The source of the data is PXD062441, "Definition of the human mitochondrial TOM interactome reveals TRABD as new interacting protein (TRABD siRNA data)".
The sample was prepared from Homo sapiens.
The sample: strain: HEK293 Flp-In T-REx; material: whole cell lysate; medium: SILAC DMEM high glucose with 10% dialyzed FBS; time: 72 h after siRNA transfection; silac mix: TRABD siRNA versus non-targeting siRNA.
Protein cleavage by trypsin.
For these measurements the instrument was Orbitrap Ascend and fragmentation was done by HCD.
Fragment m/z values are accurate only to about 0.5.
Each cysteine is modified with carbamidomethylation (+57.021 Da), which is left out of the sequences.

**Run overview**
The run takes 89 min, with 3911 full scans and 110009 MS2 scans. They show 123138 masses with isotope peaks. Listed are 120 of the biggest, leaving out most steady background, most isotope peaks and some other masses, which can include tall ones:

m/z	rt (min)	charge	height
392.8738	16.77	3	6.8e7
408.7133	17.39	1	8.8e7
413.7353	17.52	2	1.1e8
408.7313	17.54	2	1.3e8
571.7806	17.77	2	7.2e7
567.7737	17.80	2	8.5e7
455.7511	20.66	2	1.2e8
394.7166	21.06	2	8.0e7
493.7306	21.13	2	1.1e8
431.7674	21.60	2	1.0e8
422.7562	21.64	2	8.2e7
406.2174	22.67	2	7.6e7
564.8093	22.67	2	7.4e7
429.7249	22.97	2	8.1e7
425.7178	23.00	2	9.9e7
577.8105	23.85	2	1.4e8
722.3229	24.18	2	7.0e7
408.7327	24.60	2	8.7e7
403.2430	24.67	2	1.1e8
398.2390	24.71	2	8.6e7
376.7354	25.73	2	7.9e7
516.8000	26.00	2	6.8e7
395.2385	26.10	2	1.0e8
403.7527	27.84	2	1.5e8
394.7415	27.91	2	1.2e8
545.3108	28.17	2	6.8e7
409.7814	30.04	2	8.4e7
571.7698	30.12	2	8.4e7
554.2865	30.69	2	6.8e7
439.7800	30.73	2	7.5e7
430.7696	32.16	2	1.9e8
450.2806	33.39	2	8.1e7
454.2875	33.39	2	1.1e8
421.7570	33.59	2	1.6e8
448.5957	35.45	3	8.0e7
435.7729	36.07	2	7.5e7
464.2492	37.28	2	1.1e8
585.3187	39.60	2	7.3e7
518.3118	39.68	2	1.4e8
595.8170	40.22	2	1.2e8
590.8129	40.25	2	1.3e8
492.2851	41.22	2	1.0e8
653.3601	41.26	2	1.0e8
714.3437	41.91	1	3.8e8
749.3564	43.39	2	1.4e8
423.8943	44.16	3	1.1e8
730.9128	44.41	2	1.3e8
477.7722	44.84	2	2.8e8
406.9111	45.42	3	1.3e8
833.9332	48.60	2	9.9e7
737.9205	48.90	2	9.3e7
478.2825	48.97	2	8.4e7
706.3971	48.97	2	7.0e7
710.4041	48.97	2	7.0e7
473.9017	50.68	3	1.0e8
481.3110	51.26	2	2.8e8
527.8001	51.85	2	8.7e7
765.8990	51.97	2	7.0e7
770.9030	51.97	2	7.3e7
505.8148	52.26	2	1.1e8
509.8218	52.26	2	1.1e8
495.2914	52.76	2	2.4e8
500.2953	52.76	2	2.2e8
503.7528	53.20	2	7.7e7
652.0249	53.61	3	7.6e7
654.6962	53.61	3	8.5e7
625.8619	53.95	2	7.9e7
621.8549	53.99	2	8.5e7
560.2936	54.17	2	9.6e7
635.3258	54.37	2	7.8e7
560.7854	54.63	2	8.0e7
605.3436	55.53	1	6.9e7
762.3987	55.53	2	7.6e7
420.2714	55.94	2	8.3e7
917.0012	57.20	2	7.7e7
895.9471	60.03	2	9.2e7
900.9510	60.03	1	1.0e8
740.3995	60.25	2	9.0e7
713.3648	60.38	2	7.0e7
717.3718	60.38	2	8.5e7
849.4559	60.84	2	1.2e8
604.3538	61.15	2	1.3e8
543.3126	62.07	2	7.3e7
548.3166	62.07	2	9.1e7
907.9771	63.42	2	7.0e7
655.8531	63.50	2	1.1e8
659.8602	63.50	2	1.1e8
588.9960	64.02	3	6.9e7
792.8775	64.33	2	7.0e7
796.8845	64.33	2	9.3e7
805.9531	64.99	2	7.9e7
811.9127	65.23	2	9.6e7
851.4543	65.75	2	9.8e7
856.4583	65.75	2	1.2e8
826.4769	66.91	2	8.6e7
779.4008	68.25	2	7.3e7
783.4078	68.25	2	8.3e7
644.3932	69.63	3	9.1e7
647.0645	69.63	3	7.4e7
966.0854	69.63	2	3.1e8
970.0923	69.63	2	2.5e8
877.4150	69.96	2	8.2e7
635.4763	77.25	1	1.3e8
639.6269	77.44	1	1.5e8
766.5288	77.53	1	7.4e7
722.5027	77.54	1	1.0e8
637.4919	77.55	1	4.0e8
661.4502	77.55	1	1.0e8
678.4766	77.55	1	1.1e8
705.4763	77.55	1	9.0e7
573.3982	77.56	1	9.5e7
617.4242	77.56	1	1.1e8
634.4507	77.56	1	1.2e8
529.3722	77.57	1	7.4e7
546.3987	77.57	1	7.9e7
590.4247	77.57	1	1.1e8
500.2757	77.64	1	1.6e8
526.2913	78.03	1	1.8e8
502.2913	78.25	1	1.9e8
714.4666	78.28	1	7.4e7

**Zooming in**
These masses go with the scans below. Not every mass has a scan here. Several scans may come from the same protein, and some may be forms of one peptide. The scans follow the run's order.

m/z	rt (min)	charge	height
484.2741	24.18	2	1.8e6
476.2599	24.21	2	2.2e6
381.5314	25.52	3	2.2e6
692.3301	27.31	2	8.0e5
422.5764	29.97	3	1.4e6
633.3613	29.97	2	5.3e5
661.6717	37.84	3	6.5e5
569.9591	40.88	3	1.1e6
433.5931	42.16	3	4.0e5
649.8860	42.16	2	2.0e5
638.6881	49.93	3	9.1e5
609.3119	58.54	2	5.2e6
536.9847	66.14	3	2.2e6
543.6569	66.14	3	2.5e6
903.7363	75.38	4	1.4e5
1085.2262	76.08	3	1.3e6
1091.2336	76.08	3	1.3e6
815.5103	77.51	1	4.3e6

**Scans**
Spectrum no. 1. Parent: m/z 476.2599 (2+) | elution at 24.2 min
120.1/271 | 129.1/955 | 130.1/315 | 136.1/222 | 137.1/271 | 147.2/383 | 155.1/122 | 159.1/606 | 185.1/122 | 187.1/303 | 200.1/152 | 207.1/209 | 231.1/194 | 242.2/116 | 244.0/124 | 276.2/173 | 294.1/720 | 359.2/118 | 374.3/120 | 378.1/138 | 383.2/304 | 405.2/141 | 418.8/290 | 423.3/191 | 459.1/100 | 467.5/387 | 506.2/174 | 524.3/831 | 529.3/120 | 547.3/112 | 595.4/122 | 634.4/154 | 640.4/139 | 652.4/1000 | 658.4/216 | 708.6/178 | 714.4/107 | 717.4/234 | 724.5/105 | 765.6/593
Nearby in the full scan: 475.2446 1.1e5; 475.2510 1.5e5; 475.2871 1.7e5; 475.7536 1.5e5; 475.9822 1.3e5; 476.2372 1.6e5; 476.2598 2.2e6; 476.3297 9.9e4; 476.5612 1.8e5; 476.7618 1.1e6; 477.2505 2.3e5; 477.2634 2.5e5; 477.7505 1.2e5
Annotation: 652.4 y5, 129.1 y1-H2O, 524.3 y4, 294.1 y2, 159.1 a2, 765.6 y6, 467.5 prec-H2O(2+), 147.2 y1, 383.2 y6(2+), 187.1 b2, 418.8 y7(2+), 120.1 immonium F, 658.4 b6, 423.3 y3, 276.2 y2-H2O, 634.4 y5-H2O, 405.2 y3-H2O, 640.4 b6-H2O, 529.3 b5
Sequences that fit:
#1 DALKTEFK - 99%
Protein: ATP synthase subunit epsilon-like protein, mitochondrial (ATP5F1EP2, Q5VTU8) (or a close relative)

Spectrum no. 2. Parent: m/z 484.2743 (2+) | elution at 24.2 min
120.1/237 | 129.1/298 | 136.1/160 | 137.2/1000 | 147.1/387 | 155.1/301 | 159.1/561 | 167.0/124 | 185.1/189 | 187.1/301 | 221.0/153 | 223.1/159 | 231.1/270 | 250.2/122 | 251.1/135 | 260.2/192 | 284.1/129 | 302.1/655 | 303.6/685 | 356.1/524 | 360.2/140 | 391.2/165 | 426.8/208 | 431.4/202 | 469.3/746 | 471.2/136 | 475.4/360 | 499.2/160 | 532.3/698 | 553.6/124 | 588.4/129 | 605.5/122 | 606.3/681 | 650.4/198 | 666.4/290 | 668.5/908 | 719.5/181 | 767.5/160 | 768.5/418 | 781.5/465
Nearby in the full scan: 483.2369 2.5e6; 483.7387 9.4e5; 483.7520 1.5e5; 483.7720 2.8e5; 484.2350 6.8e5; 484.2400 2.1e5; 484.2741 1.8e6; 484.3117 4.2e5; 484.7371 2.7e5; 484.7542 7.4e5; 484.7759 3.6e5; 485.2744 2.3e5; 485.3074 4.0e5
Against scan 1, this peptide measures about 16.03 Da heavier. Shared peaks include that scan's b2. Moved by the same mass, divided by the ion's charge: that scan's y5 to 668.5, y6 to 781.5, y6(2+) to 391.2, y7(2+) to 426.8.
Annotation: 137.2 y1-H2O, 668.5 y5, 532.3 y4, 302.1 y2, 159.1 a2, 781.5 y6, 475.4 prec-H2O(2+), 155.1 y1, 187.1 b2, 666.4 b6, 120.1 immonium F, 426.8 y7(2+), 431.4 y3, 650.4 y5-H2O, 391.2 y6(2+), 284.1 y2-H2O
Sequences that fit:
#1 DALK[+8.0142]TEFK[+8.0142] - 99%
Protein: ATP synthase subunit epsilon-like protein, mitochondrial (ATP5F1EP2, Q5VTU8) (or a close relative)

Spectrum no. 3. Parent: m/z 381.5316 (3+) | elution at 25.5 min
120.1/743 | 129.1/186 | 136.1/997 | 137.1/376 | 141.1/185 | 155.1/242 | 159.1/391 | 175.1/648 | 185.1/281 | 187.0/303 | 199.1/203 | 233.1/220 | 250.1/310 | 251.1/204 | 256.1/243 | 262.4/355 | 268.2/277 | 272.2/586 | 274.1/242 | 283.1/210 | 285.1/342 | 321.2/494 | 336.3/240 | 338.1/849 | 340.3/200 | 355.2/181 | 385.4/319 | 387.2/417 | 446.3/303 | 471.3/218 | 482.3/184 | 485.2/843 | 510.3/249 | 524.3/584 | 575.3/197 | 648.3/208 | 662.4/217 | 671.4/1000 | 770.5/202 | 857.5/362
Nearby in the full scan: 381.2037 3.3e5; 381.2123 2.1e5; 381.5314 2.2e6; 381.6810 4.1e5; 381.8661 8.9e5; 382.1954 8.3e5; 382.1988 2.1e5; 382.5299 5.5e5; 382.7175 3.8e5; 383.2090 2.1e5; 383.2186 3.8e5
Annotation: 671.4 y5, 120.1 immonium F, 524.3 y4, 387.2 y3, 857.5 y7 or b8, 185.1 y1, 268.2 b3-H2O or y2-H2O, 336.3 y5(2+), 770.5 y6, 129.1 a2, 355.2 b4-H2O
Sequences that fit:
#1 VGESVFHTTR[+10.0083] - 99%
Protein: NADH dehydrogenase [ubiquinone] 1 alpha subcomplex subunit 13 (NDUFA13, Q9P0J0)

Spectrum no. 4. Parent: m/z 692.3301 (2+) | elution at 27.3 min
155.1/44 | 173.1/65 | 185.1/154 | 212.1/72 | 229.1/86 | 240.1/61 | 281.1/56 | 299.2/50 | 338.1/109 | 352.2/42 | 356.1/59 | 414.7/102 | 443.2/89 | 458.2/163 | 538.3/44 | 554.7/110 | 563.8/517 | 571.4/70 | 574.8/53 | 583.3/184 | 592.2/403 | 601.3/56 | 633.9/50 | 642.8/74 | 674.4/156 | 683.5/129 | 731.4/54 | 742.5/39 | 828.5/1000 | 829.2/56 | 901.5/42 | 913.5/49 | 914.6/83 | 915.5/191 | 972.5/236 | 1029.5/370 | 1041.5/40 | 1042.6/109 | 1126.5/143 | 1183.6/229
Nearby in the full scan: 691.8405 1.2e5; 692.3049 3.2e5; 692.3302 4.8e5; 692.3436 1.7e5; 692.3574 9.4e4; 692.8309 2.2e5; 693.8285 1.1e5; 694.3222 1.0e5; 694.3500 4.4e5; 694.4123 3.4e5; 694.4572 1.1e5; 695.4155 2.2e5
Annotation: 828.5 y7, 563.8 y11(2+), 592.2 y12(2+), 1029.5 y10, 972.5 y9, 1183.6 y12, 915.5 y8, 583.3 y12-H2O(2+), 458.2 y4 or y8(2+), 185.1 y1, 1126.5 y11, 683.5 prec-H2O(2+), 554.7 y11-H2O(2+), 1042.6 a12, 414.7 y7(2+), 642.8 y13(2+), 571.4 y5, 173.1 a2, 240.1 b3-H2O, 731.4 y6, 633.9 y13-H2O(2+), 538.3 b7-H2O
Sequences that fit:
#1 VTGPGGSPCLGSER[+10.0083] - 99%
Protein: Protein lin-28 homolog B (LIN28B, Q6ZN17)

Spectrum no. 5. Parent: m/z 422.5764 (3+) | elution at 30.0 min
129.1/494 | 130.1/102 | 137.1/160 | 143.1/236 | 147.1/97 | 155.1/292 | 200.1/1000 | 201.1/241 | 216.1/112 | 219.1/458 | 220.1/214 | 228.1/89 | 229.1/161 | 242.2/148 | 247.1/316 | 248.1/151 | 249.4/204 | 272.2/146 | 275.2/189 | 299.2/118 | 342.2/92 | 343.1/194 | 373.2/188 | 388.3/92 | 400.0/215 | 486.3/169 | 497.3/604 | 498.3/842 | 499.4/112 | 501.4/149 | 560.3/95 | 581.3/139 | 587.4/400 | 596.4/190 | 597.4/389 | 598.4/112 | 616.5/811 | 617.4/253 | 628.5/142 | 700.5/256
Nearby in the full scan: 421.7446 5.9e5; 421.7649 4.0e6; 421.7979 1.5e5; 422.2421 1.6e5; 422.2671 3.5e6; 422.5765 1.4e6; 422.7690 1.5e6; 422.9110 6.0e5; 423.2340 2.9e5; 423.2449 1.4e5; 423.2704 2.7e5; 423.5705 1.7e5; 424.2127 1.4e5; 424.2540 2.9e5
Annotation: 587.4 y5, 700.5 y6, 373.2 y3, 486.3 y4, 272.2 y2, 216.1 b2
Sequences that fit:
#1 SQVDK[+8.0142]LTLTSR[+10.0083] - 99%
Protein: Ornithine aminotransferase, mitochondrial (OAT, P04181)

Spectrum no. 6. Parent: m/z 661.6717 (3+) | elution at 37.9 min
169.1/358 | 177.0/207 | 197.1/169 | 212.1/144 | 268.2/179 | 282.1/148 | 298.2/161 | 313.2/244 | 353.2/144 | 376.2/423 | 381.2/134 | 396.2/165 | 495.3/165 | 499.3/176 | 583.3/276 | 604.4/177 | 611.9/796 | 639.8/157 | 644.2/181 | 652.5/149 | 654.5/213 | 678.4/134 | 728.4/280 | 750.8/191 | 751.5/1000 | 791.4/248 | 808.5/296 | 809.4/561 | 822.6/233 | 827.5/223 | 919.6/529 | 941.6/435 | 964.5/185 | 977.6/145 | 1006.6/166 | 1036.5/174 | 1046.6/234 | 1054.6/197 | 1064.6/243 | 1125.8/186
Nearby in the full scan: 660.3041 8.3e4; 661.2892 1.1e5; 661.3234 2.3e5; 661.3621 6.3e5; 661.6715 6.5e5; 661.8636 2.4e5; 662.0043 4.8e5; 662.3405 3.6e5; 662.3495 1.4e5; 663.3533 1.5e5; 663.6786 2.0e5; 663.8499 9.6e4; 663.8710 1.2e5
Annotation: 751.5 y7, 809.4 b7, 919.6 y9, 376.2 y7(2+), 583.3 y5, 791.4 b7-H2O, 1064.6 b10, 822.6 y8, 654.5 y6, 1006.6 y10, 495.3 b4-NH3, 298.2 y2, 977.6 b9
Sequences that fit:
#1 EESR[+10.0083]EPAPASPAPAGVEIR[+10.0083] - 90%
Protein: Isoform LCRMP-4 of Dihydropyrimidinase-related protein 3 (DPYSL3, Q14195-2)

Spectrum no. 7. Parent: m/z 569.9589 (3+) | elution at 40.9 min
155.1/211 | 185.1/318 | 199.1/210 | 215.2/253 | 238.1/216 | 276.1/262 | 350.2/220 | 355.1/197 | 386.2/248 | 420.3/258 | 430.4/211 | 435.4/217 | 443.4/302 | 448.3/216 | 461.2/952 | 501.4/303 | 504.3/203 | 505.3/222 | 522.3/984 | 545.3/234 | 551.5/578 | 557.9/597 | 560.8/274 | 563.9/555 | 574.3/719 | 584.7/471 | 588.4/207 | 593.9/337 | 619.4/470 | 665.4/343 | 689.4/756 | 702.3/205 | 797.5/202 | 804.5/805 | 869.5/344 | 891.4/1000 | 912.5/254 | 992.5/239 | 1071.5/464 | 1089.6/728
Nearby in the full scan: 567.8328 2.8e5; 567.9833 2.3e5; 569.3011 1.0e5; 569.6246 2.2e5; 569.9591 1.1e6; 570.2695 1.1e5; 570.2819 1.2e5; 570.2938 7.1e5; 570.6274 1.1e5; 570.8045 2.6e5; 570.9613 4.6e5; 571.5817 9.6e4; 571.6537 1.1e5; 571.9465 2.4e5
Annotation: 891.4 y7, 522.3 b5, 461.2 y3, 804.5 y6, 689.4 y5, 1089.6 y9, 574.3 y4, 563.9 prec-H2O(3+), 619.4 b6, 593.9 y10(2+), 185.1 y1, 501.4 b10-H2O(2+), 992.5 y8, 545.3 y9(2+), 505.3 b5-NH3, 238.1 b2, 448.3 b4-NH3, 504.3 b5-H2O
Sequences that fit:
#1 K[+8.0142]TVQGPPTSDDIFER[+10.0083] - 99%
Protein: Ornithine aminotransferase, mitochondrial (OAT, P04181)

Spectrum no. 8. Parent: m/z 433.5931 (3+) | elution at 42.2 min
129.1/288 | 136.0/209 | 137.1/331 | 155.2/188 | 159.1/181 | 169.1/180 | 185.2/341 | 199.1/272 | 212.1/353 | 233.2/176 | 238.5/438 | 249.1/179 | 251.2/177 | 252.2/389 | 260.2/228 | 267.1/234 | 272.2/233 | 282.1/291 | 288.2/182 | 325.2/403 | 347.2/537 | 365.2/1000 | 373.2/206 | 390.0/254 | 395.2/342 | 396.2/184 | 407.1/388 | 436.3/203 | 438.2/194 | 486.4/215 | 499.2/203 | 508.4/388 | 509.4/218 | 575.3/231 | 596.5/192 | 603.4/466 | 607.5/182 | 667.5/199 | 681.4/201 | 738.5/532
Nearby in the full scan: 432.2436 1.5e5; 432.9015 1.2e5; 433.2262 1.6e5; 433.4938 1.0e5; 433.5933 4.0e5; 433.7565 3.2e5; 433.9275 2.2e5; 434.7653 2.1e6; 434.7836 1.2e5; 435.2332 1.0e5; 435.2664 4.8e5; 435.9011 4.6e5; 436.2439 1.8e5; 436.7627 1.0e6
Annotation: 365.2 b3, 347.2 b3-H2O, 738.5 y7, 137.1 y1-H2O, 667.5 y6, 596.5 y5, 155.2 y1, 251.2 b2, 233.2 b2-H2O
Sequences that fit:
#1 HINPVAASLIQK[+8.0142] - 99%
Protein: Serine/threonine-protein kinase PLK1 (PLK1, P53350)

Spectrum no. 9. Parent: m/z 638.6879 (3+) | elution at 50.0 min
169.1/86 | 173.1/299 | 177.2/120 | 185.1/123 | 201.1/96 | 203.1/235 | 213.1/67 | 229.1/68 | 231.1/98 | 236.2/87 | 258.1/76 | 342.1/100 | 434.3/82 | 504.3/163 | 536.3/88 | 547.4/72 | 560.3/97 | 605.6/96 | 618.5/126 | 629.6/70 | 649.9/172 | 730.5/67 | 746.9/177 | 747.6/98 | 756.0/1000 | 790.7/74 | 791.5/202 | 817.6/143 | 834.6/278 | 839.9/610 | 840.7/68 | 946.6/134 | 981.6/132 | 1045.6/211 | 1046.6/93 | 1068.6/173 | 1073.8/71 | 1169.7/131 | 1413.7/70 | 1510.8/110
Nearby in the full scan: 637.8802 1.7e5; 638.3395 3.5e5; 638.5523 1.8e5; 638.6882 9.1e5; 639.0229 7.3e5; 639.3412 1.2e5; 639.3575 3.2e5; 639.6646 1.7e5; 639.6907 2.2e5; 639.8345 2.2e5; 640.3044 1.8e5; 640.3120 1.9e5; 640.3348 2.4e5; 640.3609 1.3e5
Annotation: 756.0 y13(2+), 839.9 y15(2+), 834.6 y7, 203.1 b4(2+), 791.5 y14(2+), 746.9 y13-H2O(2+), 1068.6 y9, 649.9 y11(2+), 504.3 y13(3+), 817.6 y7-NH3, 981.6 y8, 1169.7 y10, 618.5 y5, 185.1 y1, 1510.8 y13, 747.6 y6, 560.3 y15(3+), 236.2 b2, 434.3 y3, 547.4 y4, 1413.7 y12, 730.5 y6-NH3
Sequences that fit:
#1 VK[+8.0142]PAPDETSFSEALLK[+8.0142]R[+10.0083] - 99%
Protein: Interleukin enhancer-binding factor 2 (ILF2, Q12905)

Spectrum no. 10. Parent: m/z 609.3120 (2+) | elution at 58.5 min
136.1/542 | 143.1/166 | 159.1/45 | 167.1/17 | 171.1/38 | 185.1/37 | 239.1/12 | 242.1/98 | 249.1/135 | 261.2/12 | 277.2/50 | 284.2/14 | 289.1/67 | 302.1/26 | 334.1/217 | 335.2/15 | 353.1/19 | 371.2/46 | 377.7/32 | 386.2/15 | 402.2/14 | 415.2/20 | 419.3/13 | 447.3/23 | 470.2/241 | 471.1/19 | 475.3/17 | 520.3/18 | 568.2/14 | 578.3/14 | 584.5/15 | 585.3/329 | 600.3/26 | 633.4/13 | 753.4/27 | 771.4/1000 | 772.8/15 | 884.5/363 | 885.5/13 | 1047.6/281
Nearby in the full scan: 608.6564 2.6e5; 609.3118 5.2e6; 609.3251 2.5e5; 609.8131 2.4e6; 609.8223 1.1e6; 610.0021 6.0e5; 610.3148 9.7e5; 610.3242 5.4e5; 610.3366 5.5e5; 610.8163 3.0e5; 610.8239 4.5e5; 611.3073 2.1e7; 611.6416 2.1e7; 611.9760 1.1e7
Annotation: 771.4 y6, 136.1 immonium Y, 884.5 y7, 585.3 y5, 1047.6 y8, 470.2 y4, 334.1 b3, 143.1 a2, 242.1 y2, 371.2 y3, 159.1 immonium W, 171.1 b2, 185.1 y1, 753.4 y6-H2O, 600.3 prec-H2O(2+), 447.3 b4, 471.1 y4 13C, 885.5 y7 13C
Sequences that fit:
#1 GIYLWDVEGR[+10.0083] - 99%
Protein: Ornithine aminotransferase, mitochondrial (OAT, P04181)

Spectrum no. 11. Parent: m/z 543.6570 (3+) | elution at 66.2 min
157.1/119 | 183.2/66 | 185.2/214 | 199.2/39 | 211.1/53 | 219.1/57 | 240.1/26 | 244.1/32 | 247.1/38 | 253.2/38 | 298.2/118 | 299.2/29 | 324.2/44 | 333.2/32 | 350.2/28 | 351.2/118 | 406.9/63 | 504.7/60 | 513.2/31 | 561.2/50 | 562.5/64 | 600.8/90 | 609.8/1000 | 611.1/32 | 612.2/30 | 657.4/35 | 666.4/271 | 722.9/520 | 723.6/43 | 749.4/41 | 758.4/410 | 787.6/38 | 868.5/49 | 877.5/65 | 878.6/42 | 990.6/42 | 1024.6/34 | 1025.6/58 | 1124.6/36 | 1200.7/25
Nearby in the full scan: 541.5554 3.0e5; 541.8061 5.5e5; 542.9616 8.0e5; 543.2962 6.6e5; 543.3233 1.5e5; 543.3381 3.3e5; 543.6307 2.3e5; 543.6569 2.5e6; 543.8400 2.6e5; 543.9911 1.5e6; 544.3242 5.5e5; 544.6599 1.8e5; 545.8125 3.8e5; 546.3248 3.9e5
Annotation: 609.8 y10(2+), 722.9 y12(2+) or b13(2+), 758.4 y13(2+), 666.4 y11(2+), 185.2 y1 or b2, 157.1 a2, 351.2 y2, 298.2 b3, 600.8 y10-H2O(2+), 877.5 y7-H2O, 504.7 y8(2+), 561.2 y9(2+), 990.6 y8-H2O, 878.6 y7-H2O 13C, 657.4 y11-H2O(2+), 333.2 y2-H2O, 1200.7 y10-H2O
Sequences that fit:
#1 IALLPLLQAETDR[+10.0083]R[+10.0083] - 99%
Protein: NADH dehydrogenase [ubiquinone] 1 alpha subcomplex subunit 13 (NDUFA13, Q9P0J0)

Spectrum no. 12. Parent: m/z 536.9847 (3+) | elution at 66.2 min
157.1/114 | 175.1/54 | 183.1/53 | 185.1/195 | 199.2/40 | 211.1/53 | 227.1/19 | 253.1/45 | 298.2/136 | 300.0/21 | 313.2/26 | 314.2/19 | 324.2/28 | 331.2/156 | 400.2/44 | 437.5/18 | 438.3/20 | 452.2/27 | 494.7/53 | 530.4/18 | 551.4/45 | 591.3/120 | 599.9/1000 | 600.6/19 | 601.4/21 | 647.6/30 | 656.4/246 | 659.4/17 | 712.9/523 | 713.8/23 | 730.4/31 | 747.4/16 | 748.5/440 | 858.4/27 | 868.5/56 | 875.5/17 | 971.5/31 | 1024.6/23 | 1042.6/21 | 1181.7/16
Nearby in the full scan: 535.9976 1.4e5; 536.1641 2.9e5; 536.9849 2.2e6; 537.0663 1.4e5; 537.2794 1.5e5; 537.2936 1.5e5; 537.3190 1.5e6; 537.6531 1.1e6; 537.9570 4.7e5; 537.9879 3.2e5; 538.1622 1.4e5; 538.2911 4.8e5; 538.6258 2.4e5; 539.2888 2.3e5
Relative to scan 11, the neutral mass is about 20.02 Da lighter. The peaks in common include scan 11's b3. Shifted by that mass, divided by the ion's charge: scan 11's y2 to 331.2, y8(2+) to 494.7, y9(2+) to 551.4, y10(2+) to 599.9, y11(2+) to 656.4.
Annotation: 599.9 y10(2+), 712.9 y12(2+), 748.5 y13(2+), 656.4 y11(2+), 185.1 b2, 331.2 y2, 298.2 b3, 591.3 y10-NH3(2+) or y10-H2O(2+), 157.1 a2 or y1-H2O, 175.1 y1, 494.7 y8(2+), 551.4 y9(2+), 400.2 y10(3+), 971.5 y8-NH3, 730.4 y6-NH3, 858.4 y7-NH3, 313.2 y2-H2O, 875.5 y7, 747.4 y6
Sequences that fit:
#1 IALLPLLQAETDRR - 99%
Protein: NADH dehydrogenase [ubiquinone] 1 alpha subcomplex subunit 13 (NDUFA13, Q9P0J0)

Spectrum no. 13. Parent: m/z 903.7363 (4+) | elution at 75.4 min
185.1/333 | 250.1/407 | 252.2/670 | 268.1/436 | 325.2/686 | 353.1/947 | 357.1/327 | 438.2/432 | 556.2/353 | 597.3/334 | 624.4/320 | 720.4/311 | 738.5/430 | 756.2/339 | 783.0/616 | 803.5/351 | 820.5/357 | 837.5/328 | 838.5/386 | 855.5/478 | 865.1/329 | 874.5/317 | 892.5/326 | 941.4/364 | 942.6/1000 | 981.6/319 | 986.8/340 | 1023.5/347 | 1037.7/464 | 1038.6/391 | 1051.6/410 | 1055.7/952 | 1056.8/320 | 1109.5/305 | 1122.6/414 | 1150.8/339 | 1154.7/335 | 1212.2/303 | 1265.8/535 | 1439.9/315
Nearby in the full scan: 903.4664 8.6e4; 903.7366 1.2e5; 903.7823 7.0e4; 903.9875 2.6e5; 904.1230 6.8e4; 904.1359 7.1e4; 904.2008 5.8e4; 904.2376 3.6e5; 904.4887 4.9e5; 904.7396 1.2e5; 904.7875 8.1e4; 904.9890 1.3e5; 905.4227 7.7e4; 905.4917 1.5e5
Annotation: 942.6 y8, 1055.7 y9, 353.1 y3, 325.2 b3, 252.2 y2, 855.5 y7, 438.2 b4, 738.5 b6, 1122.6 b10, 1051.6 b18(2+), 820.5 y15(2+) or b7-NH3, 1023.5 b9, 1154.7 y10, 837.5 b7, 624.4 b5, 1056.8 y9 13C, 1439.9 y13, 720.4 b6-H2O or y13(2+)
Sequences that fit:
#1 NPILWNVADVVIK[+8.0142]FPEEEAPSTVLSQNLFTPK[+8.0142] - 99%
Protein: Dolichyl-diphosphooligosaccharide--protein glycosyltransferase subunit 2 (RPN2, P04844)

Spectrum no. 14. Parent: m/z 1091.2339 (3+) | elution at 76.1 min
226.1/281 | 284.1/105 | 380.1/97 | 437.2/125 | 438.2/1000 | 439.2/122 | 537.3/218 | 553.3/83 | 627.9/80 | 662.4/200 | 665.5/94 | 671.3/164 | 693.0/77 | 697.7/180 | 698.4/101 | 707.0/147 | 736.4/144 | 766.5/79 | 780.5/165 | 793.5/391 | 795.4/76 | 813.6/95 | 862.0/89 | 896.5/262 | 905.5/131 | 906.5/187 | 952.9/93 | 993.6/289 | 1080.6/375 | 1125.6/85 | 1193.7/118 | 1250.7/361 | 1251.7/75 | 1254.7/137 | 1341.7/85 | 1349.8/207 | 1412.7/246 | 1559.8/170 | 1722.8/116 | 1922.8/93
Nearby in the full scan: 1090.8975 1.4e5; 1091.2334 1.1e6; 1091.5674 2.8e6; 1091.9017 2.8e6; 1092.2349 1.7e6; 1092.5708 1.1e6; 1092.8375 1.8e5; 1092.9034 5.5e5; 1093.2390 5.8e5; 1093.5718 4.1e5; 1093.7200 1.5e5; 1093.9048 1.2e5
Annotation: 438.2 y4, 793.5 y8, 1080.6 y11, 1250.7 y13, 993.6 y10, 226.1 y2, 896.5 b16-H2O(2+), 1412.7 b13, 537.3 y5, 1349.8 y14, 662.4 b12-H2O(2+), 906.5 y9, 1559.8 b14, 780.5 b7-NH3 or b14(2+), 671.3 b12(2+), 707.0 b13(2+), 736.4 y7, 1254.7 b11, 905.5 b16(2+), 439.2 y4 13C, 1193.7 y12, 1722.8 b15, 665.5 y6, 1922.8 b17, 952.9 b17-H2O(2+), 862.0 b15(2+), 1125.6 b10, 1341.7 b12, 553.3 b5, 627.9 b11(2+), 766.5 y16-H2O(2+), 1251.7 y13 13C
Sequences that fit:
#1 ASLDR[+10.0083]PFTNLESAFYSIVGLSSLGAQVPDAK[+8.0142] - 99%
Protein: Dolichyl-diphosphooligosaccharide--protein glycosyltransferase subunit 2 (RPN2, P04844)

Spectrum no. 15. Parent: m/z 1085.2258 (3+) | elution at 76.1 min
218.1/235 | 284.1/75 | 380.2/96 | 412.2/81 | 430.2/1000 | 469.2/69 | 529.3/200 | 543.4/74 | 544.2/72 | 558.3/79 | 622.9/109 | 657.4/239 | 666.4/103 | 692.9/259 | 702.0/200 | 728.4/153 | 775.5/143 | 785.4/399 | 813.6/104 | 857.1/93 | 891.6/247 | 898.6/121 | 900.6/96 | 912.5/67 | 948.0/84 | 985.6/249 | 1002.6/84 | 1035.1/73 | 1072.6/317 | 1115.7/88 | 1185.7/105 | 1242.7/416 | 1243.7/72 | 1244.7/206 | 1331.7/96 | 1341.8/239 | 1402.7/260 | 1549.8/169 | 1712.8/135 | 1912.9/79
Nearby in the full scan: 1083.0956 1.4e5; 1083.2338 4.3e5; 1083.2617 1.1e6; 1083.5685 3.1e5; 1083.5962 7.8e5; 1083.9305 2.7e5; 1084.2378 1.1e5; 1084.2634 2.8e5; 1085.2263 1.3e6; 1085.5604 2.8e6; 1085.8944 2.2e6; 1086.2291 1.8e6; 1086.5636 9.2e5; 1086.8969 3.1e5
Annotation: 430.2 y4, 1242.7 y13, 785.4 y8, 1072.6 y11, 1402.7 b13, 692.9 b13-H2O(2+), 985.6 y10, 891.6 b16-H2O(2+), 657.4 y6, 1341.8 y14, 218.1 y2, 1244.7 b11, 702.0 b13(2+), 529.3 y5, 1549.8 b14, 728.4 y7, 775.5 b14(2+), 1712.8 b15, 898.6 y9, 622.9 b11(2+), 1185.7 y12, 666.4 b12(2+), 900.6 b16(2+), 1331.7 b12, 857.1 b15(2+), 1115.7 b10, 948.0 b17-H2O(2+), 1002.6 b9, 412.2 y4-H2O, 558.3 b10(2+), 1912.9 b17, 543.4 b5, 1035.1 b19(2+), 1243.7 y13 13C
Sequences that fit:
#1 ASLDRPFTNLESAFYSIVGLSSLGAQVPDAK - 99%
Protein: Dolichyl-diphosphooligosaccharide--protein glycosyltransferase subunit 2 (RPN2, P04844)

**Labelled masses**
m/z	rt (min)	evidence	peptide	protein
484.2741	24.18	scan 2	DALK[+8.0142]TEFK[+8.0142]	ATP5F1EP2 (or a close relative)
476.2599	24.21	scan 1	DALKTEFK	ATP5F1EP2 (or a close relative)
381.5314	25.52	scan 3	VGESVFHTTR[+10.0083]	NDUFA13
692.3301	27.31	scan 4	VTGPGGSPCLGSER[+10.0083]	LIN28B
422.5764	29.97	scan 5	SQVDK[+8.0142]LTLTSR[+10.0083]	OAT
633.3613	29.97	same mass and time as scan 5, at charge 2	SQVDK[+8.0142]LTLTSR[+10.0083]	OAT
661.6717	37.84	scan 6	EESR[+10.0083]EPAPASPAPAGVEIR[+10.0083]	DPYSL3
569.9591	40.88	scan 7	K[+8.0142]TVQGPPTSDDIFER[+10.0083]	OAT
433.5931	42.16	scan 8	HINPVAASLIQK[+8.0142]	PLK1
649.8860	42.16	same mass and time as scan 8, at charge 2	HINPVAASLIQK[+8.0142]	PLK1
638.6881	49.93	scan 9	VK[+8.0142]PAPDETSFSEALLK[+8.0142]R[+10.0083]	ILF2
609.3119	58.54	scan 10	GIYLWDVEGR[+10.0083]	OAT
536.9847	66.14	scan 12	IALLPLLQAETDRR	NDUFA13
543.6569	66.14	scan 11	IALLPLLQAETDR[+10.0083]R[+10.0083]	NDUFA13
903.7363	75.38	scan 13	NPILWNVADVVIK[+8.0142]FPEEEAPSTVLSQNLFTPK[+8.0142]	RPN2
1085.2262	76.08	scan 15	ASLDRPFTNLESAFYSIVGLSSLGAQVPDAK	RPN2
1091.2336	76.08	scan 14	ASLDR[+10.0083]PFTNLESAFYSIVGLSSLGAQVPDAK[+8.0142]	RPN2
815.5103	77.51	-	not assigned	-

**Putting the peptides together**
- Scans 3, 11 and 12: 2 peptides of NADH dehydrogenase [ubiquinone] 1 alpha subcomplex subunit 13 (NDUFA13, Q9P0J0). These scans cover residues 69-82 and 106-115 of its 144 residues.
- Scans 5, 7 and 10: 3 peptides of Ornithine aminotransferase, mitochondrial (OAT, P04181). These scans cover residues 32-46, 67-76 and 103-113 of its 439 residues.
- Scans 13, 14 and 15: 2 peptides of Dolichyl-diphosphooligosaccharide--protein glycosyltransferase subunit 2 (RPN2, P04844). These scans cover residues 39-69 and 492-523 of its 631 residues.